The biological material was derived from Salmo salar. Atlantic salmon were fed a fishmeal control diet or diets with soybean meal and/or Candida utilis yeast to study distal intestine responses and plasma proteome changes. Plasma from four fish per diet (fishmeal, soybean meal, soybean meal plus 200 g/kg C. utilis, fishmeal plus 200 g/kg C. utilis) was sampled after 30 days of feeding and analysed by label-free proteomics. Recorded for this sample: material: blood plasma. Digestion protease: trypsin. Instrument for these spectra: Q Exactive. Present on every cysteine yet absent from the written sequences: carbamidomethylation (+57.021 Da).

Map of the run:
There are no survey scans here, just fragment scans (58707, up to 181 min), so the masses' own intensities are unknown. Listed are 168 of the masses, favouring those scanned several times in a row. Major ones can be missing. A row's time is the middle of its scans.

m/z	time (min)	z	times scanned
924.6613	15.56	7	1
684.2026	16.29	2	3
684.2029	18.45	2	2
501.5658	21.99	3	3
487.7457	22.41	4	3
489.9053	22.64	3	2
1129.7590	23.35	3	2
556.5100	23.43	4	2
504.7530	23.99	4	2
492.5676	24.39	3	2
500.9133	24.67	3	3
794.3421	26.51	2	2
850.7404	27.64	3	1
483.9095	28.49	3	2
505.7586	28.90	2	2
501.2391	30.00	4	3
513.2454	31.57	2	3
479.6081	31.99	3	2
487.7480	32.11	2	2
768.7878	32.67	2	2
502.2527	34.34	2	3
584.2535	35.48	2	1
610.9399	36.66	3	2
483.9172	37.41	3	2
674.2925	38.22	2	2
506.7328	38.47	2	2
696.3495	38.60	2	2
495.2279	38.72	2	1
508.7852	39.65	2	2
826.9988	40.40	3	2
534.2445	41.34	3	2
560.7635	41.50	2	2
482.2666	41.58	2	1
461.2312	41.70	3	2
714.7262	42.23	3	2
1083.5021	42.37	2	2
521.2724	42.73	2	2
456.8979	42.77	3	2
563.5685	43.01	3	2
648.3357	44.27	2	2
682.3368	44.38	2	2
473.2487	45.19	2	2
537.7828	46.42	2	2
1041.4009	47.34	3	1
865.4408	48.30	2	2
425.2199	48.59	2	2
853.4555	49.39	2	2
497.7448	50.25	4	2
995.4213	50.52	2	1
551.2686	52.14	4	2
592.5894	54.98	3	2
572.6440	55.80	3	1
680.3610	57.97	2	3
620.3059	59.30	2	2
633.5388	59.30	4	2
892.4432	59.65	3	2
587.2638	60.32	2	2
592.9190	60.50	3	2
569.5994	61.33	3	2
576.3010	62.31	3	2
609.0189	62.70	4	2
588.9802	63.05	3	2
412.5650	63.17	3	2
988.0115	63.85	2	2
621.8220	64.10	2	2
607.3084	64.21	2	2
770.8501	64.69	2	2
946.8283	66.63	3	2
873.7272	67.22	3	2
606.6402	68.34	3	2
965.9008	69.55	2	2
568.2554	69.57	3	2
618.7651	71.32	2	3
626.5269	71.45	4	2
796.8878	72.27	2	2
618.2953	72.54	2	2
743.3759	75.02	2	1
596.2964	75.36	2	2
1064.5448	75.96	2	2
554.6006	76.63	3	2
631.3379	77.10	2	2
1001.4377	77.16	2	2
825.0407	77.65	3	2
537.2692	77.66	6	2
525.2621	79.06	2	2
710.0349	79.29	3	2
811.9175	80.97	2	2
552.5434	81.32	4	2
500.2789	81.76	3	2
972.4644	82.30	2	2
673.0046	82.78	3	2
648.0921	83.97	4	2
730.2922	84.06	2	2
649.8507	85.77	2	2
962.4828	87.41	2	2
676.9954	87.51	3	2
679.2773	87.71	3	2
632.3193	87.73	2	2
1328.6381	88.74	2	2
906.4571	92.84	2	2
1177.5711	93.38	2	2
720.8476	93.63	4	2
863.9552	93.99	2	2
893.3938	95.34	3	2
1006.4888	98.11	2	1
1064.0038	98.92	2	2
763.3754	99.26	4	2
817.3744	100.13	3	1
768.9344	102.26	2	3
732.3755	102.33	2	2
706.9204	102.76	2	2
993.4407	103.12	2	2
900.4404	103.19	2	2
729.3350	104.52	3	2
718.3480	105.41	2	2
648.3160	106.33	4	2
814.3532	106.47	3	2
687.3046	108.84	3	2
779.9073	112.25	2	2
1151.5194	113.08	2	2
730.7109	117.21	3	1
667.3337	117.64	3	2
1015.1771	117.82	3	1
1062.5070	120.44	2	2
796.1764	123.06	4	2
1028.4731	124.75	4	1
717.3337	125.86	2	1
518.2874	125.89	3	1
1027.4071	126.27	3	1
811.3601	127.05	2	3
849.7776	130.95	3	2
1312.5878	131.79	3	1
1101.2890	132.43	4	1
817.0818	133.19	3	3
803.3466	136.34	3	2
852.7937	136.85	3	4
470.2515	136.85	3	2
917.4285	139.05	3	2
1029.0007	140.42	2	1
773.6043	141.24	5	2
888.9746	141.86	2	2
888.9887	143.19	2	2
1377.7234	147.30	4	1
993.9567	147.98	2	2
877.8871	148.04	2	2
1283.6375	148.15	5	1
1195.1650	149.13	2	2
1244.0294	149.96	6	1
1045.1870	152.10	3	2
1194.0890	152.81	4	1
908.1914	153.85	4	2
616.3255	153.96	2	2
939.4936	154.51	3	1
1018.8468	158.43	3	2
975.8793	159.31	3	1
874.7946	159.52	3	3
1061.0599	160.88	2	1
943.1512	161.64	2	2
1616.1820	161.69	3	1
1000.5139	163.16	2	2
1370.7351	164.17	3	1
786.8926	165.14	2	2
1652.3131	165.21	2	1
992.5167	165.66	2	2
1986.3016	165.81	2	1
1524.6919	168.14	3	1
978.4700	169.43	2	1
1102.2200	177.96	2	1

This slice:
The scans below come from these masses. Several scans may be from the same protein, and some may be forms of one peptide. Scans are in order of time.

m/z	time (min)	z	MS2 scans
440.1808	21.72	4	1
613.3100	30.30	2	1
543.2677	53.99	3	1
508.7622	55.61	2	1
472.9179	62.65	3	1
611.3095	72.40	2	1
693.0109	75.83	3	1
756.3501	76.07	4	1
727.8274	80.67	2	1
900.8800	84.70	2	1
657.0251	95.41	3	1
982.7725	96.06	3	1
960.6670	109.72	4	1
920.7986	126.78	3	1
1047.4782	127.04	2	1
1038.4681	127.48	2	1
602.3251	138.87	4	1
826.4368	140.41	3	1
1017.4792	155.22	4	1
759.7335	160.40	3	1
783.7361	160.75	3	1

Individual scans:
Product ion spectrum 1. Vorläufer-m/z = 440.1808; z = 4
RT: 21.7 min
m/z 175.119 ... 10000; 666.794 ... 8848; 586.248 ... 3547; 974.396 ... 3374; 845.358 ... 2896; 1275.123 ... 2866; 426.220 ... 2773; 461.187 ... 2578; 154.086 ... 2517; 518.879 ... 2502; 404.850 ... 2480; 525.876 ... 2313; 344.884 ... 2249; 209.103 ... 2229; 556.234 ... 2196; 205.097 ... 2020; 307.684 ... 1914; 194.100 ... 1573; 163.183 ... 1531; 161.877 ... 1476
Matches:
- FGPNCAHECVCHNR (0.99)
Fragment annotation: [(175.119, "y1"), (426.220, "y3"), (586.248, "y4"), (845.358, "y6"), (974.396, "y7"), (556.234, "y8(2+)"), (205.097, "b2"), (209.103, "int AH")]

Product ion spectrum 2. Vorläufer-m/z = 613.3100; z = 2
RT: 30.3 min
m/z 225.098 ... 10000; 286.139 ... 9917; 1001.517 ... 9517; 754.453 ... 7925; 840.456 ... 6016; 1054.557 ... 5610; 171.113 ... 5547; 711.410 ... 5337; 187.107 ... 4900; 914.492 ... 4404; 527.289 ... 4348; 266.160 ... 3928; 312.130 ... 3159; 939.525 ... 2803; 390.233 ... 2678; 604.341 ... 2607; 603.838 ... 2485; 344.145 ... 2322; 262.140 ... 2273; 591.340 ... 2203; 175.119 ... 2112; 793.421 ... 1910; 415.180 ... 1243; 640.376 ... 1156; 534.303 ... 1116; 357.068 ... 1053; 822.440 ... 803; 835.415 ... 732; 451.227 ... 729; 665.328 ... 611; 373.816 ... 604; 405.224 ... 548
Matches:
- SHSCPAALNIR (0.80)
Fragment annotation: [(175.119, "y1"), (754.453, "y7"), (914.492, "y8"), (1001.517, "y9"), (225.098, "b2"), (312.130, "b3"), (640.376, "y6-NH3")]
Probable co-eluting peptide: GIDVEALHKDK, 2+, precursor 612.83. Ions: b2 171.113, y2 262.140, b3 286.139, y3 390.233, y4 527.289, y6 711.410, y7 840.456, y8 939.525, y9 1054.557

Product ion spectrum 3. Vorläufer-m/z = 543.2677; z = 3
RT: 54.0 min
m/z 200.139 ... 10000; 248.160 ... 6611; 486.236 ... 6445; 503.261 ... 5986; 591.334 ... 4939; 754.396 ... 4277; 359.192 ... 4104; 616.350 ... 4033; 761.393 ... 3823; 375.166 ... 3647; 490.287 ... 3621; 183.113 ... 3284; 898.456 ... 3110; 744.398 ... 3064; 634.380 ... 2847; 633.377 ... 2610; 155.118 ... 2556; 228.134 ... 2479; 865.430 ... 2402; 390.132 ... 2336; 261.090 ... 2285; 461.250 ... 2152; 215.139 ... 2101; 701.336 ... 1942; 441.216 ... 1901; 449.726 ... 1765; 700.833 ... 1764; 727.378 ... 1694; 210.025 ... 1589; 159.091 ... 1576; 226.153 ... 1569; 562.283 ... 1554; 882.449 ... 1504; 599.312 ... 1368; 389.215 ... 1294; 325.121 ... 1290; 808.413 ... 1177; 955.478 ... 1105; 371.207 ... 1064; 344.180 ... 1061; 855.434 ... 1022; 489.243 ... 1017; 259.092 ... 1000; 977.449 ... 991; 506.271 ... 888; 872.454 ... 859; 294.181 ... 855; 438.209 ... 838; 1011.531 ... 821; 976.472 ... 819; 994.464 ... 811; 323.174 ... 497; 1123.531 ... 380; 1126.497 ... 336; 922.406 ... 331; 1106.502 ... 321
Matches:
- NLMEEIHGKDWQK (0.90)
Fragment annotation: [(461.250, "y3"), (761.393, "y6"), (898.456, "y7"), (449.726, "y7(2+)"), (1011.531, "y8"), (506.271, "y8(2+)"), (700.833, "y11(2+)"), (228.134, "b2"), (441.216, "y7-NH3(2+)"), (562.283, "y9-NH3(2+)"), (200.139, "a2"), (390.132, "int MEE"), (438.209, "int HGKD"), (159.091, "immonium W"), (701.336, "y11(2+) M+1")]
Probable co-eluting peptide: KPYNLQQYTLETK, 3+, precursor 542.62. Ions: b2 226.153, y2 248.160, b3 389.215, y4 490.287, b4 503.261, y5 591.334, b6 744.398, y6 754.396, y7 882.449

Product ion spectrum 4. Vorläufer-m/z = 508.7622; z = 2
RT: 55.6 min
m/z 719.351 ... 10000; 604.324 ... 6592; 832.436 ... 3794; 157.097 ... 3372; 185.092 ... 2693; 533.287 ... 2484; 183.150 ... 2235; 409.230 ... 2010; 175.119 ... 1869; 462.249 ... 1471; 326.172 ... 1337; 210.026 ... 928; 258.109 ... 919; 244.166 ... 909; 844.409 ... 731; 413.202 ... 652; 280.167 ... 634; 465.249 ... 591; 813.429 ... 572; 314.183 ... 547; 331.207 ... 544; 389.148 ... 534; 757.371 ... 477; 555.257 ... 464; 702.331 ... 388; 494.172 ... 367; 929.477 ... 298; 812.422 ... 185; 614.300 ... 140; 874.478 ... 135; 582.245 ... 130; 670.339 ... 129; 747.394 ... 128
Matches:
- SPIDAAMVGR (0.99)
Fragment annotation: [(175.119, "y1"), (331.207, "y3"), (462.249, "y4"), (533.287, "y5"), (604.324, "y6"), (719.351, "y7"), (832.436, "y8"), (465.249, "y9(2+)"), (185.092, "b2"), (413.202, "b4"), (314.183, "y3-NH3"), (702.331, "y7-NH3"), (280.167, "b3-H2O"), (157.097, "a2"), (258.109, "int DAA"), (326.172, "int PID"), (389.148, "int DAAM")]

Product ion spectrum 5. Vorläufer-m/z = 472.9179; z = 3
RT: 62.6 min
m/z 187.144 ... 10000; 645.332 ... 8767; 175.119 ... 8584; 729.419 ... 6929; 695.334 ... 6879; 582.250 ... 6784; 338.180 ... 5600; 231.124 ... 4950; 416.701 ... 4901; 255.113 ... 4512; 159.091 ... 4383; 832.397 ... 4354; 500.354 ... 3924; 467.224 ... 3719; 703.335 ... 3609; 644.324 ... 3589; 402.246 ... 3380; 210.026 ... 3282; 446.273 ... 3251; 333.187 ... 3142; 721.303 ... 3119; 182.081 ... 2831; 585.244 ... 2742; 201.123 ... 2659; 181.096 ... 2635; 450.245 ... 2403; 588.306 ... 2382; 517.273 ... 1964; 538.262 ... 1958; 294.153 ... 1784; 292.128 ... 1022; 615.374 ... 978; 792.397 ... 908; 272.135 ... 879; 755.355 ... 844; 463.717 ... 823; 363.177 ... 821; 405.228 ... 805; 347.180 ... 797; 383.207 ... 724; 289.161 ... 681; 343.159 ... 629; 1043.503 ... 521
Matches:
- NKPVWFGADINR (0.99)
Fragment annotation: [(175.119, "y1"), (289.161, "y2"), (402.246, "y3"), (517.273, "y4"), (588.306, "y5"), (645.332, "y6"), (792.397, "y7"), (272.135, "y2-NH3"), (343.159, "int DIN"), (383.207, "int PVW"), (159.091, "immonium W")]
Probable co-eluting peptide: EVLNKHIDEYR, 3+, precursor 472.58. Ions: y2 338.180, y3 467.224, y4 582.250, y5 695.334, y6 832.397

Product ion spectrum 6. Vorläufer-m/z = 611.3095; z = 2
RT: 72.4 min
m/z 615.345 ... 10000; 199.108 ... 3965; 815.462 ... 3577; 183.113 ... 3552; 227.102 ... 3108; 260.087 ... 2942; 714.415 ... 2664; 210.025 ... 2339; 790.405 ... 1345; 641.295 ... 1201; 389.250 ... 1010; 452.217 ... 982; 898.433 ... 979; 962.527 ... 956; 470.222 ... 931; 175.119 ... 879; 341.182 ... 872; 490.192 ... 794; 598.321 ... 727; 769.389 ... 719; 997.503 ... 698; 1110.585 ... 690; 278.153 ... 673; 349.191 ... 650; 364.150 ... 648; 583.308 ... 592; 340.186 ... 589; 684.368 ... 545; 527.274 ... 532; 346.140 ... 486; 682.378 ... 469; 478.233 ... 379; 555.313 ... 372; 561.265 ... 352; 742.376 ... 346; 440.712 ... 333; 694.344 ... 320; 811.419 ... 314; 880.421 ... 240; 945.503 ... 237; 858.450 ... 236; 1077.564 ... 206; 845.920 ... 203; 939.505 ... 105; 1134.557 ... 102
Matches: none found

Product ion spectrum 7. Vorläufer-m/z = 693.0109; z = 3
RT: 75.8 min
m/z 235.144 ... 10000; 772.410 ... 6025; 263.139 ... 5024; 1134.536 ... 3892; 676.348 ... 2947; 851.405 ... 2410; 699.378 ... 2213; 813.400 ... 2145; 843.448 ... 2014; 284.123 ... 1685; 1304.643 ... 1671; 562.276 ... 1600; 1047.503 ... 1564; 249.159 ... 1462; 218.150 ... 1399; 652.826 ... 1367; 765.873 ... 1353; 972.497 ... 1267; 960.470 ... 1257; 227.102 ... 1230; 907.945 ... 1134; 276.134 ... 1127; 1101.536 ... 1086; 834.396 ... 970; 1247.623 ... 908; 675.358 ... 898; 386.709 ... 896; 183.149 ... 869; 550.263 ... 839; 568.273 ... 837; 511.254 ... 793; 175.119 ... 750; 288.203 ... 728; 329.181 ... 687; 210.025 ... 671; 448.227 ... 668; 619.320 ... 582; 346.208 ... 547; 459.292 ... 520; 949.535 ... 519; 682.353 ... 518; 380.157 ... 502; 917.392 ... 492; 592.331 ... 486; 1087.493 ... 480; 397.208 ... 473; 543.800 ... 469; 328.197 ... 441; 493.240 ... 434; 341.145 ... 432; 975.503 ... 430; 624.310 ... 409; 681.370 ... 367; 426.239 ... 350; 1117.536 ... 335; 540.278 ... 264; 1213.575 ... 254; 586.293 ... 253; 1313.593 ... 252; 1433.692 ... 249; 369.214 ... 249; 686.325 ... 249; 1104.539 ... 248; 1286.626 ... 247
Matches:
- VYLGGGPEGLSSFHGCLQAK (0.99)
Fragment annotation: [(218.150, "y2"), (346.208, "y3"), (459.292, "y4"), (619.320, "y5"), (676.348, "y6"), (813.400, "y7"), (960.470, "y8"), (1047.503, "y9"), (1134.536, "y10"), (1247.623, "y11"), (624.310, "y11(2+)"), (1304.643, "y12"), (652.826, "y12(2+)"), (1433.692, "y13"), (765.873, "y14(2+)"), (851.405, "y17(2+)"), (907.945, "y18(2+)"), (263.139, "b2"), (328.197, "y3-H2O"), (329.181, "y3-NH3"), (1286.626, "y12-H2O"), (235.144, "a2"), (227.102, "int PE"), (284.123, "int GPE"), (341.145, "int GGPE"), (397.208, "int PEGL")]
Probable co-eluting peptide: KQNSAGIFQEEAPINSWR, 3+, precursor 692.35. Ions: y1 175.119, y3 448.227, y4 562.276, b6 586.293, y5 675.358, b7 699.378, y6 772.410, y7 843.448, y9 1101.536

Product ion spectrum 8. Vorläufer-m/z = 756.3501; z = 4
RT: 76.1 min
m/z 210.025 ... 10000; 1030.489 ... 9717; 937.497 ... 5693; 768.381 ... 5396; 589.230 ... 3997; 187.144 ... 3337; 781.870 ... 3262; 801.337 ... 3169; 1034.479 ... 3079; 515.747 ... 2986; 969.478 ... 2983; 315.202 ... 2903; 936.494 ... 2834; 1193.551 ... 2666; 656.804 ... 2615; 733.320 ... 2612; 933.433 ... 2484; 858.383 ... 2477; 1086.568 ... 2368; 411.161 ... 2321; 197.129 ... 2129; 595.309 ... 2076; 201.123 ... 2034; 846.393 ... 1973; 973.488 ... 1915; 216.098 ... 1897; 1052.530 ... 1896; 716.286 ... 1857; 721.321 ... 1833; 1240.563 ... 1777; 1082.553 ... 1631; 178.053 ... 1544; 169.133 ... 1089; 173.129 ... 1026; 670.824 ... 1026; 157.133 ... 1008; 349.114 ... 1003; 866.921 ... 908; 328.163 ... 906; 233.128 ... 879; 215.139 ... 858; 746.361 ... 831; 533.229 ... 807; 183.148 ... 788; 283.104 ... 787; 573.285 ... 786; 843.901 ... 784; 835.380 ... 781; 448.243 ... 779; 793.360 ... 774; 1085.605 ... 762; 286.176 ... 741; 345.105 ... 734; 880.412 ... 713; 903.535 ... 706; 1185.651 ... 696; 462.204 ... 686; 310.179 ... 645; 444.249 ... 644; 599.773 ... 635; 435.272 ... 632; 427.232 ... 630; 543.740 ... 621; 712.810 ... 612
Matches:
- TNDKIHCTDINECLLYPSICEEPAK as its M+2 isotope (0.99)
Fragment annotation: [(315.202, "y3"), (444.249, "y4"), (573.285, "y5"), (733.320, "y6"), (846.393, "y7"), (933.433, "y8"), (1030.489, "y9"), (515.747, "y9(2+)"), (1193.551, "y10"), (216.098, "b2"), (599.773, "b10(2+)"), (656.804, "b11(2+)"), (721.321, "b12(2+)"), (801.337, "b13(2+)"), (201.123, "y2-NH3"), (716.286, "y6-NH3"), (781.870, "y13-NH3(2+)"), (712.810, "b12-NH3(2+)")]

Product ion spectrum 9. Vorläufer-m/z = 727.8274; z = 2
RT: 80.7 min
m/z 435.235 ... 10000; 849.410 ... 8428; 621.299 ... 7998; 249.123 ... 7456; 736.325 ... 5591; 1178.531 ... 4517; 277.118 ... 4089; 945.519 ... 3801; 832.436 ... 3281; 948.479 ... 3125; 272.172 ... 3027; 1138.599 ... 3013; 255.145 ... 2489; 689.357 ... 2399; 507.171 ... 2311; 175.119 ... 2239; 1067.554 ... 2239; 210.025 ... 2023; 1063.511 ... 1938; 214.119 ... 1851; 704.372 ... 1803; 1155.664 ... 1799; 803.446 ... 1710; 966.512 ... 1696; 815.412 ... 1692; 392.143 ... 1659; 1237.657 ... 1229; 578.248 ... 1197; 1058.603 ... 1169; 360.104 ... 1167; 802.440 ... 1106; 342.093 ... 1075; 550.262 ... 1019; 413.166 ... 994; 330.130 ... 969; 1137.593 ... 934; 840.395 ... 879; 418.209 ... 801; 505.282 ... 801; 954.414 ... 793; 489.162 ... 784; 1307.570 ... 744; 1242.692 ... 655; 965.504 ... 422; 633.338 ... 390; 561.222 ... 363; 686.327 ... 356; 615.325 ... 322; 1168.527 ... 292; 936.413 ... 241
Matches:
- FEDDVLDADYPR (0.99)
Fragment annotation: [(175.119, "y1"), (272.172, "y2"), (435.235, "y3"), (550.262, "y4"), (621.299, "y5"), (736.325, "y6"), (849.410, "y7"), (948.479, "y8"), (1063.511, "y9"), (1178.531, "y10"), (1307.570, "y11"), (277.118, "b2"), (392.143, "b3"), (507.171, "b4"), (255.145, "y2-NH3"), (418.209, "y3-NH3"), (489.162, "b4-H2O"), (249.123, "a2"), (330.130, "int DDV"), (342.093, "int EDD-H2O"), (360.104, "int EDD")]
Probable co-eluting peptide: VNSPLIQAQNMIK, 2+, precursor 728.40. Ions: b2 214.119, y4 505.282, y5 633.338, y6 704.372, y7 832.436, y8 945.519, y9 1058.603, y11 1242.692

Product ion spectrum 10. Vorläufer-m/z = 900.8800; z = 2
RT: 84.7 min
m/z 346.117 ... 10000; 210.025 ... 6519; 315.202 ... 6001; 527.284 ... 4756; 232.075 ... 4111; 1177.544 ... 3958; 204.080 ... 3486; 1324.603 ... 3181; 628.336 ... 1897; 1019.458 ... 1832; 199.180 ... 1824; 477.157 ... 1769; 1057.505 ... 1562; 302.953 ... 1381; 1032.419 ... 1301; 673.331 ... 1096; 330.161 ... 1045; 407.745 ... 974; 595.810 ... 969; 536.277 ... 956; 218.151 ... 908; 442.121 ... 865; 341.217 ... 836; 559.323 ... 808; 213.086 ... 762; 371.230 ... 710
Matches:
- CANMFGTFEDTPDPAK (0.99)
Fragment annotation: [(218.151, "y2"), (315.202, "y3"), (527.284, "y5"), (628.336, "y6"), (1019.458, "y9"), (1177.544, "y11"), (1324.603, "y12"), (232.075, "b2"), (346.117, "b3"), (477.157, "b4"), (204.080, "a2"), (213.086, "int PD")]

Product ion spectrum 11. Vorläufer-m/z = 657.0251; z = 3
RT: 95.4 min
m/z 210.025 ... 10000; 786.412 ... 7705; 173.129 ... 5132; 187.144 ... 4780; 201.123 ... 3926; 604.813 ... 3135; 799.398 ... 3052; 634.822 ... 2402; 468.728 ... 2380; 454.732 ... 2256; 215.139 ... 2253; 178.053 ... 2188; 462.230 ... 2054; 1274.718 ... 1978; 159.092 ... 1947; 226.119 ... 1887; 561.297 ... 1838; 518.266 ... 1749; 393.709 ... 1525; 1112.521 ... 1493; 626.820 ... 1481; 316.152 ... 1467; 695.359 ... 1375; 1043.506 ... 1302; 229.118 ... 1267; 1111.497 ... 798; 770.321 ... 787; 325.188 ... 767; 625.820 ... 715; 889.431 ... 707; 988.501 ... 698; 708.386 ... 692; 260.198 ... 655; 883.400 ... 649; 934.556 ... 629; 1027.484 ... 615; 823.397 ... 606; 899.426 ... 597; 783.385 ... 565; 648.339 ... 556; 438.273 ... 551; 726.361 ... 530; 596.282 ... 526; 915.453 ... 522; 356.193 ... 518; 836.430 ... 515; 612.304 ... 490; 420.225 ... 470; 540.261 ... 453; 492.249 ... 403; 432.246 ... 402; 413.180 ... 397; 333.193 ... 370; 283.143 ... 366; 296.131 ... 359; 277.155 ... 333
Matches:
- TLLGALNLQQEPQVATDR as its M+2 isotope (0.90)
Fragment annotation: [(462.230, "y4"), (561.297, "y5"), (786.412, "y7"), (393.709, "y7(2+)"), (915.453, "y8"), (1043.506, "y9"), (215.139, "b2"), (438.273, "b5-H2O"), (187.144, "a2"), (325.188, "int PQV"), (356.193, "int NLQ")]

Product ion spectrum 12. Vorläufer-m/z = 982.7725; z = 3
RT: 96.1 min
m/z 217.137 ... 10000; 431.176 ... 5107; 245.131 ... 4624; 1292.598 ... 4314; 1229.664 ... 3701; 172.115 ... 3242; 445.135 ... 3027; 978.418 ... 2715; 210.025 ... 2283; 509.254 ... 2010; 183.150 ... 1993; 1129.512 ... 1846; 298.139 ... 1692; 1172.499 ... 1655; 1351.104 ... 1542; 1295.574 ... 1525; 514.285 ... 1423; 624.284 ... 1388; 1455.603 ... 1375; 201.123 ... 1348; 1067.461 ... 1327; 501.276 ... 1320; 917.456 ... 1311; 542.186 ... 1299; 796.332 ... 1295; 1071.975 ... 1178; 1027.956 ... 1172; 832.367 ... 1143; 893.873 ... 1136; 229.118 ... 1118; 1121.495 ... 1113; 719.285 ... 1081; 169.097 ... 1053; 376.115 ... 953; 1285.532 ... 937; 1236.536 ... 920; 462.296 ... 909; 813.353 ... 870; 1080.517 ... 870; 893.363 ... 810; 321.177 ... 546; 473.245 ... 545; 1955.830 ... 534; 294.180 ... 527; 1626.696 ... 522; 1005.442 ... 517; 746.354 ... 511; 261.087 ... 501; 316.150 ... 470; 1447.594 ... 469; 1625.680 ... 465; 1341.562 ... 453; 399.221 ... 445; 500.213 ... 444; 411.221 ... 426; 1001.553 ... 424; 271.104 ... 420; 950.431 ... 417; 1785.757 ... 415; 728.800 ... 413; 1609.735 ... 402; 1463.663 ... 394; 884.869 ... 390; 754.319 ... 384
Matches:
- MIIDESNSVGLCGLSWDRDGDDSTSSK as its M+2 isotope (0.85)
Fragment annotation: [(321.177, "y3"), (509.254, "y5"), (624.284, "y6"), (796.332, "y8"), (1067.461, "y10"), (1455.603, "y13"), (1625.680, "y15"), (813.353, "y15(2+)"), (1785.757, "y16"), (893.363, "y16(2+)"), (1955.830, "y18"), (978.418, "y18(2+)"), (1027.956, "y19(2+)"), (1236.536, "y23(2+)"), (245.131, "b2"), (473.245, "b4"), (719.285, "y13-H2O(2+)"), (884.869, "y16-NH3(2+)"), (1285.532, "y24-NH3(2+)"), (1341.562, "y25-H2O(2+)"), (217.137, "a2"), (893.873, "y16(2+) M+1"), (1626.696, "y15 M+1")]

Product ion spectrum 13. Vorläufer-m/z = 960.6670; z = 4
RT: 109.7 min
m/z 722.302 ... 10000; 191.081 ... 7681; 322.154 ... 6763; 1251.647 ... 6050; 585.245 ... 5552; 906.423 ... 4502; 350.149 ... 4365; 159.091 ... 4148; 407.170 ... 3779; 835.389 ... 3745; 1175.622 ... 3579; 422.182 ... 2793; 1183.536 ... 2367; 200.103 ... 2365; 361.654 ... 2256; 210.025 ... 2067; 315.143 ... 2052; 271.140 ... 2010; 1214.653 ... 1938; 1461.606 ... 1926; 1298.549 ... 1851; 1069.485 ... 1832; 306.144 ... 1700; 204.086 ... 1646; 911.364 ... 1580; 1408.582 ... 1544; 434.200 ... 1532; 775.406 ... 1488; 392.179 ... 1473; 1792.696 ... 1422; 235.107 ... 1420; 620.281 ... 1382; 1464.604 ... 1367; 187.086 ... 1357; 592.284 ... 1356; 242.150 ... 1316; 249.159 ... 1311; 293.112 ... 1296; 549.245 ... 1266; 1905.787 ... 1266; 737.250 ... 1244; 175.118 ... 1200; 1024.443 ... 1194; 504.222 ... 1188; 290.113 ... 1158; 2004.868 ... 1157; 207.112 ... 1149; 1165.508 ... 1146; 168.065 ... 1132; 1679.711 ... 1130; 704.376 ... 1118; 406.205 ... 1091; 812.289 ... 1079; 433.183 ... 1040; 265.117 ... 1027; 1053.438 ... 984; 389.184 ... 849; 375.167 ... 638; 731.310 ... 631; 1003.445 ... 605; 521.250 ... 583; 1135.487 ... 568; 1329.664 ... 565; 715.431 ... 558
Matches:
- YWGAAAYLQSGNDDHWVIDTDYDNYAIHYSCR (0.99)
Fragment annotation: [(175.118, "y1"), (422.182, "y3"), (585.245, "y4"), (722.302, "y5"), (361.654, "y5(2+)"), (835.389, "y6"), (906.423, "y7"), (1069.485, "y8"), (1183.536, "y9"), (1298.549, "y10"), (1461.606, "y11"), (731.310, "y11(2+)"), (1905.787, "y15"), (2004.868, "y16"), (1408.582, "y23(2+)"), (350.149, "b2"), (407.170, "b3"), (549.245, "b5"), (620.281, "b6"), (1165.508, "y9-H2O"), (322.154, "a2"), (521.250, "a5"), (592.284, "a6"), (200.103, "int GAA"), (207.112, "int AY-CO"), (235.107, "int AY"), (242.150, "int LQ"), (271.140, "int GAAA"), (306.144, "int AAY"), (315.143, "int WGA"), (159.091, "immonium W")]

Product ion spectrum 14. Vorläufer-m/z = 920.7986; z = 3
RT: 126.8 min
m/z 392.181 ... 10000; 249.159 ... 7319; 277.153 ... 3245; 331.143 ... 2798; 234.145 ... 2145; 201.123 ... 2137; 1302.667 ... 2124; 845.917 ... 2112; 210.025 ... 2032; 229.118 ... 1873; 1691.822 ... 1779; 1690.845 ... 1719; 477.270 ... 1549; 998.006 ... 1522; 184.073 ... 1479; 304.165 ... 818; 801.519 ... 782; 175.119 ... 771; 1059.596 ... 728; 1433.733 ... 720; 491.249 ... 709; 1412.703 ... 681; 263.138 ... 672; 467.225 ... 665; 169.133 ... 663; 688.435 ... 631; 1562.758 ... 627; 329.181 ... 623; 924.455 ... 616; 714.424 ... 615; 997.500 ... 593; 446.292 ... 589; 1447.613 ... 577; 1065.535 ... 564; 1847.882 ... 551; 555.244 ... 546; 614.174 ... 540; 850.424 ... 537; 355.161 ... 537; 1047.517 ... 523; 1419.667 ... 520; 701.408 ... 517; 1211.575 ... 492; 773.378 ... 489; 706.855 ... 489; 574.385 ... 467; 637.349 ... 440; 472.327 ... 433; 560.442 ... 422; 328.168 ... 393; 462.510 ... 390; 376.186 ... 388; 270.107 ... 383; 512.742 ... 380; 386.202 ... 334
Matches:
- YLDIYVFGVGAEMNEEEINKLVSK (0.99)
Fragment annotation: [(234.145, "y2"), (446.292, "y4"), (574.385, "y5"), (688.435, "y6"), (801.519, "y7"), (1059.596, "y9"), (1302.667, "y11"), (1433.733, "y12"), (1562.758, "y13"), (1690.845, "y15"), (845.917, "y15(2+)"), (997.500, "y18(2+)"), (277.153, "b2"), (392.181, "b3"), (773.378, "y13-NH3(2+)"), (249.159, "a2"), (201.123, "int LD-CO"), (229.118, "int LD"), (263.138, "int YV"), (304.165, "int VFG"), (467.225, "int YVFG"), (491.249, "int DIYV")]

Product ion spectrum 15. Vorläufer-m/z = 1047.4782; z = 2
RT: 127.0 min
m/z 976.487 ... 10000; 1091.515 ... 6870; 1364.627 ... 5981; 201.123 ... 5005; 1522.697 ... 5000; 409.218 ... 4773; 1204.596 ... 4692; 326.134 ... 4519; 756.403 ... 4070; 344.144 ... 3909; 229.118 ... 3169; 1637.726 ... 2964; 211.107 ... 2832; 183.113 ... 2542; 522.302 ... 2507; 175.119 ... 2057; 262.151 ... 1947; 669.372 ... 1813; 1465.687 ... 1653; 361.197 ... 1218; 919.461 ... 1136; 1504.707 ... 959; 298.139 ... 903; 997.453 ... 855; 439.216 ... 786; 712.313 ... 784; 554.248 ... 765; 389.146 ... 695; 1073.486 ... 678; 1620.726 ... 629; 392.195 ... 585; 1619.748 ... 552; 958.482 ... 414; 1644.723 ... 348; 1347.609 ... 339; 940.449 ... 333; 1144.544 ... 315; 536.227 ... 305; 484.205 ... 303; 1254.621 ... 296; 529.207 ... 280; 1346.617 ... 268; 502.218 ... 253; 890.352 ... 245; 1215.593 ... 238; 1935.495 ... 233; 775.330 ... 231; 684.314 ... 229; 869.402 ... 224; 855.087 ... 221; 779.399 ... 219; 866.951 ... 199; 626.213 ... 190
Matches:
- EVDLDGTCLDGYSFIFSR (0.99)
Fragment annotation: [(175.119, "y1"), (262.151, "y2"), (409.218, "y3"), (522.302, "y4"), (669.372, "y5"), (756.403, "y6"), (919.461, "y7"), (976.487, "y8"), (1091.515, "y9"), (1204.596, "y10"), (1364.627, "y11"), (1465.687, "y12"), (1522.697, "y13"), (1637.726, "y14"), (229.118, "b2"), (344.144, "b3"), (890.352, "b8"), (392.195, "y3-NH3"), (958.482, "y8-H2O"), (1346.617, "y11-H2O"), (1347.609, "y11-NH3"), (211.107, "b2-H2O"), (326.134, "b3-H2O"), (439.216, "b4-H2O"), (554.248, "b5-H2O"), (712.313, "b7-H2O"), (201.123, "a2"), (389.146, "int CLD")]

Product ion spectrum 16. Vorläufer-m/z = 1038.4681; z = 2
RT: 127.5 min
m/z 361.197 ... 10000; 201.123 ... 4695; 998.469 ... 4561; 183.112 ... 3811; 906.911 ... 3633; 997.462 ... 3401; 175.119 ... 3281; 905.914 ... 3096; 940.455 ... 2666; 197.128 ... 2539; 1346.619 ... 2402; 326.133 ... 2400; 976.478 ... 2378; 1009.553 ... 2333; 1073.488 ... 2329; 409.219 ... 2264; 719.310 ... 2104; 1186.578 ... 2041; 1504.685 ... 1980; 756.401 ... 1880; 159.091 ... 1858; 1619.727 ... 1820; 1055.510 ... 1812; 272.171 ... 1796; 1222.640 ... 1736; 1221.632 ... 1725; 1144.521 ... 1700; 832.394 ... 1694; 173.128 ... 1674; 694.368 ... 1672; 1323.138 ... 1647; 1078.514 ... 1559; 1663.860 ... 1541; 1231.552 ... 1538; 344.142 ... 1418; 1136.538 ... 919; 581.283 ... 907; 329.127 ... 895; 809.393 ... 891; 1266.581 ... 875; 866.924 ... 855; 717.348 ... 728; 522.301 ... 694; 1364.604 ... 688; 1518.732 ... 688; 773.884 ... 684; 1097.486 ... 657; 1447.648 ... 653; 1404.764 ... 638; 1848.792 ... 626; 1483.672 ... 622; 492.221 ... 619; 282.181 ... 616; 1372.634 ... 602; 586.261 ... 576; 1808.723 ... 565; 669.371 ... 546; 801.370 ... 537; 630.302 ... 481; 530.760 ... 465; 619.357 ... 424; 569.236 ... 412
Compared with scan 15, this peptide measures about 18.02 Da lighter. Recurring here: that scan's b3, y1, y3, y4, y5, y6 and y8. Moved by the same mass: that scan's y9 to 1073.488, y10 to 1186.578, y11 to 1346.619, y12 to 1447.648, y13 to 1504.685.
Matches:
- EVDLDGTCLD(-h2o)GYSFIFSR (0.90)
Fragment annotation: [(175.119, "y1"), (409.219, "y3"), (522.301, "y4"), (669.371, "y5"), (756.401, "y6"), (976.478, "y8"), (1073.488, "y9"), (1186.578, "y10"), (1346.619, "y11"), (1447.648, "y12"), (1504.685, "y13"), (1619.727, "y14"), (344.142, "b3"), (1055.510, "y9-H2O"), (801.370, "y14-H2O(2+)"), (326.133, "b3-H2O"), (201.123, "a2")]

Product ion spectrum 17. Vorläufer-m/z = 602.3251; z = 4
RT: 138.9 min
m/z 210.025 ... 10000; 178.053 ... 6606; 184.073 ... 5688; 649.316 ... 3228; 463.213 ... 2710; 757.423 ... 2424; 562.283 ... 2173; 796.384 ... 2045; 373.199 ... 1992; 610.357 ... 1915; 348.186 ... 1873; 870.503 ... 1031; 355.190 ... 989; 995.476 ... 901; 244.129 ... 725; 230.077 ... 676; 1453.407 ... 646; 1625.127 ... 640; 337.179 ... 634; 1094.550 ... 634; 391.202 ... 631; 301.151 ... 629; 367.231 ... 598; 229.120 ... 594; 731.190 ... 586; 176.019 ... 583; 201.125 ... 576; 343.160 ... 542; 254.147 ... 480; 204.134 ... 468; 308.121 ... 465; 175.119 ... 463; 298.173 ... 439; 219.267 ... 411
Matches:
- KDPVGLFLLDNVVAQFSVDGSGK as its M+1 isotope (0.98)
Fragment annotation: [(204.134, "y2"), (348.186, "y4"), (463.213, "y5"), (562.283, "y6"), (649.316, "y7"), (796.384, "y8"), (995.476, "y10"), (1094.550, "y11"), (244.129, "b2"), (610.357, "b6"), (757.423, "b7"), (870.503, "b8"), (254.147, "int PVG"), (343.160, "int LDN"), (367.231, "int PVGL")]

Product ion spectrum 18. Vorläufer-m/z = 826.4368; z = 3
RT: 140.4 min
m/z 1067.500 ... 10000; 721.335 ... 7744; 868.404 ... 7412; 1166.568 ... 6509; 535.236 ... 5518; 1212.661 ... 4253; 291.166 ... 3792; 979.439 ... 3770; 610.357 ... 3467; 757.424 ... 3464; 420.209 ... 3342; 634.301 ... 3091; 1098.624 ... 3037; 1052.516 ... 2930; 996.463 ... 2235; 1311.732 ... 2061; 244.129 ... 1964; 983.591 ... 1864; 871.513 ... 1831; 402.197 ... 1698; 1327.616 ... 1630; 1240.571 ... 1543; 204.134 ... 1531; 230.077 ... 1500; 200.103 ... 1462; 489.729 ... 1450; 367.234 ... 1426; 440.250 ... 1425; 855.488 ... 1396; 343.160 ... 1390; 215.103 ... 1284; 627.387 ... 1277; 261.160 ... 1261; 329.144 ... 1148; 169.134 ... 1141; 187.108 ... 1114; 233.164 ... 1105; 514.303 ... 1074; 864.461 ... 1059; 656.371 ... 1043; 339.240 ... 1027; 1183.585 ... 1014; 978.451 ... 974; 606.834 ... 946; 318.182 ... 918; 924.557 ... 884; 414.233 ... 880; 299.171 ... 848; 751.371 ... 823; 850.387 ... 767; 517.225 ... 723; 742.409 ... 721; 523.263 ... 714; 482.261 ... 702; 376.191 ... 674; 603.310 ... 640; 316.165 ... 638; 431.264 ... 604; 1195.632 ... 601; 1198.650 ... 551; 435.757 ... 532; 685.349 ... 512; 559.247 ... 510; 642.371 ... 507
Matches:
- KDPVGLFLLDNVVAQFSVDESGK (0.99)
Fragment annotation: [(204.134, "y2"), (291.166, "y3"), (420.209, "y4"), (535.236, "y5"), (634.301, "y6"), (721.335, "y7"), (868.404, "y8"), (996.463, "y9"), (1067.500, "y10"), (1166.568, "y11"), (244.129, "b2"), (440.250, "b4"), (610.357, "b6"), (757.424, "b7"), (435.757, "b8(2+)"), (983.591, "b9"), (1098.624, "b10"), (1212.661, "b11"), (606.834, "b11(2+)"), (1311.732, "b12"), (656.371, "b12(2+)"), (187.108, "y2-NH3"), (402.197, "y4-H2O"), (517.225, "y5-H2O"), (850.387, "y8-H2O"), (978.451, "y9-H2O"), (979.439, "y9-NH3"), (489.729, "y9-H2O(2+)"), (1195.632, "b11-NH3"), (200.103, "int AQ"), (215.103, "int VD"), (230.077, "int DN"), (233.164, "int LF-CO"), (261.160, "int LF"), (299.171, "int VAQ"), (318.182, "int GLF"), (329.144, "int DNV"), (343.160, "int LDN"), (367.234, "int PVGL"), (431.264, "int GLFL"), (514.303, "int PVGLF"), (627.387, "int PVGLFL")]

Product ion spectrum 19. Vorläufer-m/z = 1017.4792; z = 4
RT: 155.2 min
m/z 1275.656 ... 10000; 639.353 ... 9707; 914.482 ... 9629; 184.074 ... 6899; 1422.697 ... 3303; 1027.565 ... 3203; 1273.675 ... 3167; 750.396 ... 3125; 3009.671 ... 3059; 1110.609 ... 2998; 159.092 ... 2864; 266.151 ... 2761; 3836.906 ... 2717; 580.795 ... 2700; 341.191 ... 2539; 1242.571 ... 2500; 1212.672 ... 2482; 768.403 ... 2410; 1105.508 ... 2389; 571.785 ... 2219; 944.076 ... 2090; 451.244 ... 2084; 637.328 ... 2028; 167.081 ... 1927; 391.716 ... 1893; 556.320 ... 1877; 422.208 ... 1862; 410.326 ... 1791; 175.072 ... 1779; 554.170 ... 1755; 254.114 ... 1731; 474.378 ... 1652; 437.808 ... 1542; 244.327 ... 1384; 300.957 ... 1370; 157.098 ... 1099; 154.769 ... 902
Matches:
- SSPSVLFTHYTNLYCDDTWENLFTM(ox)LFQGLQGHK as its M+1 isotope (0.55)
Fragment annotation: [(341.191, "y3"), (639.353, "y6"), (914.482, "y8"), (1027.565, "y9"), (1275.656, "y11"), (1422.697, "y12"), (768.403, "y13(2+)"), (175.072, "b2"), (750.396, "y7-NH3"), (1110.609, "y10-CH4SO"), (254.114, "b3-H2O"), (159.092, "immonium W")]

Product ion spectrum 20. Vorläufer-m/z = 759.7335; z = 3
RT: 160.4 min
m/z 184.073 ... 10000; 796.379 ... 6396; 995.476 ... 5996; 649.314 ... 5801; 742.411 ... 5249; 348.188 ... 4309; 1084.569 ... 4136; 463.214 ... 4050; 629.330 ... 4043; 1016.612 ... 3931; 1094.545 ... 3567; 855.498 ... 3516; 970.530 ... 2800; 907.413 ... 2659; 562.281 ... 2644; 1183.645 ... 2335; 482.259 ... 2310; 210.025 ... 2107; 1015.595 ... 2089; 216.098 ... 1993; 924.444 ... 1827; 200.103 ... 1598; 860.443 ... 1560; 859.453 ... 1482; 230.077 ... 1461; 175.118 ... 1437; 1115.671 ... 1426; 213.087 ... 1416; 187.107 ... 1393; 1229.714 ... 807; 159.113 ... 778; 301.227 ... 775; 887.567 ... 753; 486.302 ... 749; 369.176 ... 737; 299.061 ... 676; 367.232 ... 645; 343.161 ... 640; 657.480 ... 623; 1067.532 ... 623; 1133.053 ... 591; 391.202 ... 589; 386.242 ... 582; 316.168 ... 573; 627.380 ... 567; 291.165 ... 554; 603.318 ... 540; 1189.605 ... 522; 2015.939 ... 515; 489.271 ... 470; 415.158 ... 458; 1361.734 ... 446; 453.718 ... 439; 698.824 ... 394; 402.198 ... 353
Matches:
- DPVGLFLLDNVVAQFSVDGSGK (0.99)
Fragment annotation: [(291.165, "y3"), (348.188, "y4"), (463.214, "y5"), (562.281, "y6"), (649.314, "y7"), (796.379, "y8"), (924.444, "y9"), (995.476, "y10"), (1094.545, "y11"), (213.087, "b2"), (369.176, "b4"), (482.259, "b5"), (629.330, "b6"), (742.411, "b7"), (855.498, "b8"), (970.530, "b9"), (1084.569, "b10"), (1183.645, "b11"), (187.107, "y2-NH3"), (907.413, "y9-NH3"), (453.718, "y9-H2O(2+)"), (1067.532, "b10-NH3"), (200.103, "int AQ"), (230.077, "int DN"), (343.161, "int LDN"), (367.232, "int PVGL"), (489.271, "int FLLD")]

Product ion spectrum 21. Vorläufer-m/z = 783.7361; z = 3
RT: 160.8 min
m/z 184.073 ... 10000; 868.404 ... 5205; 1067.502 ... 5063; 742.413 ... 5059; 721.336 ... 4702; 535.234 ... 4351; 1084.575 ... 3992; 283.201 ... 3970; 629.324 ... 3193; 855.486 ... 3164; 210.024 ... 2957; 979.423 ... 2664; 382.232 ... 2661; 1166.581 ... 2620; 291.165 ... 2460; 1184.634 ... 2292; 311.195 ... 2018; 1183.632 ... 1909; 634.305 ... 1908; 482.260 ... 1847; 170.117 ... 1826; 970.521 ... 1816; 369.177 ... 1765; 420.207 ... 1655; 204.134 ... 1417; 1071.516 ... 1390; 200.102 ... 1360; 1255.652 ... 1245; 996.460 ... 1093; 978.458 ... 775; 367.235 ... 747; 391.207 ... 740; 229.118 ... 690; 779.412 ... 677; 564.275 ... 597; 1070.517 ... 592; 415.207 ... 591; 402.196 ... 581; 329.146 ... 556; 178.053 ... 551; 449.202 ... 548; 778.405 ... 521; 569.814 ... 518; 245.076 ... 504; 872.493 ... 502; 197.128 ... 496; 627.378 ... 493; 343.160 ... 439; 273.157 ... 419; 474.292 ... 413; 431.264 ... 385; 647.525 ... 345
Relative to scan 18, the neutral mass is about 128.10 Da lighter. The peaks in common include that scan's y3, y4, y5, y6, y7, y8, y9 and y10. Shifted by that mass: scan 18's b6 to 482.260 (b5 here), b7 to 629.324 (b6 here), b9 to 855.486 (b8 here), b10 to 970.521 (b9 here), b11 to 1084.575 (b10 here).
Matches:
- DPVGLFLLDNVVAQFSVDESGK (0.99)
Fragment annotation: [(204.134, "y2"), (291.165, "y3"), (420.207, "y4"), (535.234, "y5"), (634.305, "y6"), (721.336, "y7"), (868.404, "y8"), (996.460, "y9"), (1067.502, "y10"), (369.177, "b4"), (482.260, "b5"), (629.324, "b6"), (742.413, "b7"), (855.486, "b8"), (970.521, "b9"), (1084.575, "b10"), (1183.632, "b11"), (273.157, "y3-H2O"), (402.196, "y4-H2O"), (978.458, "y9-H2O"), (979.423, "y9-NH3"), (197.128, "int PV"), (200.102, "int AQ"), (229.118, "int LD"), (245.076, "int DE"), (329.146, "int DNV"), (343.160, "int LDN"), (367.235, "int PVGL"), (431.264, "int GLFL"), (449.202, "int FSVD"), (1184.634, "b11 M+1")]

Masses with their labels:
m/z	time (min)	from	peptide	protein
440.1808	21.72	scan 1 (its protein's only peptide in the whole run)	FGPNCAHECVCHNR	Platelet endothelial aggregation receptor 1 isoform X1 (A0A1S3RWT6) (rests on one peptide)
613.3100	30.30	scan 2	SHSCPAALNIR (uncertain)	Vitamin K-dependent protein S isoform X1 (A0A1S3SYC9), if the peptide is right
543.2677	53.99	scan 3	NLMEEIHGKDWQK	C3/C5 convertase (A0ABM3CUK0)
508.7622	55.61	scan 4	SPIDAAMVGR	vtnb
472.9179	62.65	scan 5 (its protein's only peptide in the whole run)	NKPVWFGADINR	Collagen alpha-2(V) chain (A0A1S3PQP1) (rests on one peptide)
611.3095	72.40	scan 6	unassigned	-
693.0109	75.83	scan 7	VYLGGGPEGLSSFHGCLQAK	Vitamin K-dependent protein S isoform X1 (A0A1S3SYC9)
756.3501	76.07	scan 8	TNDKIHCTDINECLLYPSICEEPAK as its M+2 isotope	pros1
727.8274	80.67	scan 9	FEDDVLDADYPR	vtnb
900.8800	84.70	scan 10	CANMFGTFEDTPDPAK	Plasma retinol-binding protein II (A0A1S3NEB8)
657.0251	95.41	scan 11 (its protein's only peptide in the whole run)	TLLGALNLQQEPQVATDR as its M+2 isotope	Dorsalin-1 (A0A1S3LUZ4) (rests on one peptide)
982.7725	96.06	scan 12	MIIDESNSVGLCGLSWDRDGDDSTSSK as its M+2 isotope	C3/C5 convertase (A0ABM3CUK0)
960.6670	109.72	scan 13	YWGAAAYLQSGNDDHWVIDTDYDNYAIHYSCR	Plasma retinol-binding protein II (A0A1S3NEB8)
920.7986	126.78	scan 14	YLDIYVFGVGAEMNEEEINKLVSK	C3/C5 convertase (A0ABM3CUK0)
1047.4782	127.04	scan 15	EVDLDGTCLDGYSFIFSR	Plasma retinol-binding protein II (A0A1S3NEB8)
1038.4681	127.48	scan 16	EVDLDGTCLD(-h2o)GYSFIFSR	Plasma retinol-binding protein II (A0A1S3NEB8)
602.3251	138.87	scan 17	KDPVGLFLLDNVVAQFSVDGSGK as its M+1 isotope	Plasma retinol-binding protein II (A0A1S3NEB8)
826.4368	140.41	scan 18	KDPVGLFLLDNVVAQFSVDESGK	a variant or close relative of Plasma retinol-binding protein II (A0A1S3NEB8)
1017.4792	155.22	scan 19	SSPSVLFTHYTNLYCDDTWENLFTM(ox)LFQGLQGHK as its M+1 isotope (uncertain)	vtnb, if the peptide is right
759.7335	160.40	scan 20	DPVGLFLLDNVVAQFSVDGSGK	Plasma retinol-binding protein II (A0A1S3NEB8)
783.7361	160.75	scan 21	DPVGLFLLDNVVAQFSVDESGK	a variant or close relative of Plasma retinol-binding protein II (A0A1S3NEB8)

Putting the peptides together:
- Scans 3, 12 and 14: 3 peptides of C3/C5 convertase (LOC106569366, A0ABM3CUK0). These scans cover residues 395-431 and 453-479 of its 758 residues.
- Scans 4 and 9: 2 peptides of Vitronectin b isoform X1 (vtnb, A0ABM3EP01). These scans cover residues 203-214 and 320-329 of its 469 residues. Scan 19 may belong here too.
- Scans 10, 13, 15, 16, 17, 18, 20 and 21: 7 peptides of Plasma retinol-binding protein II (LOC106578982, A0A1S3NEB8) or of its close relatives.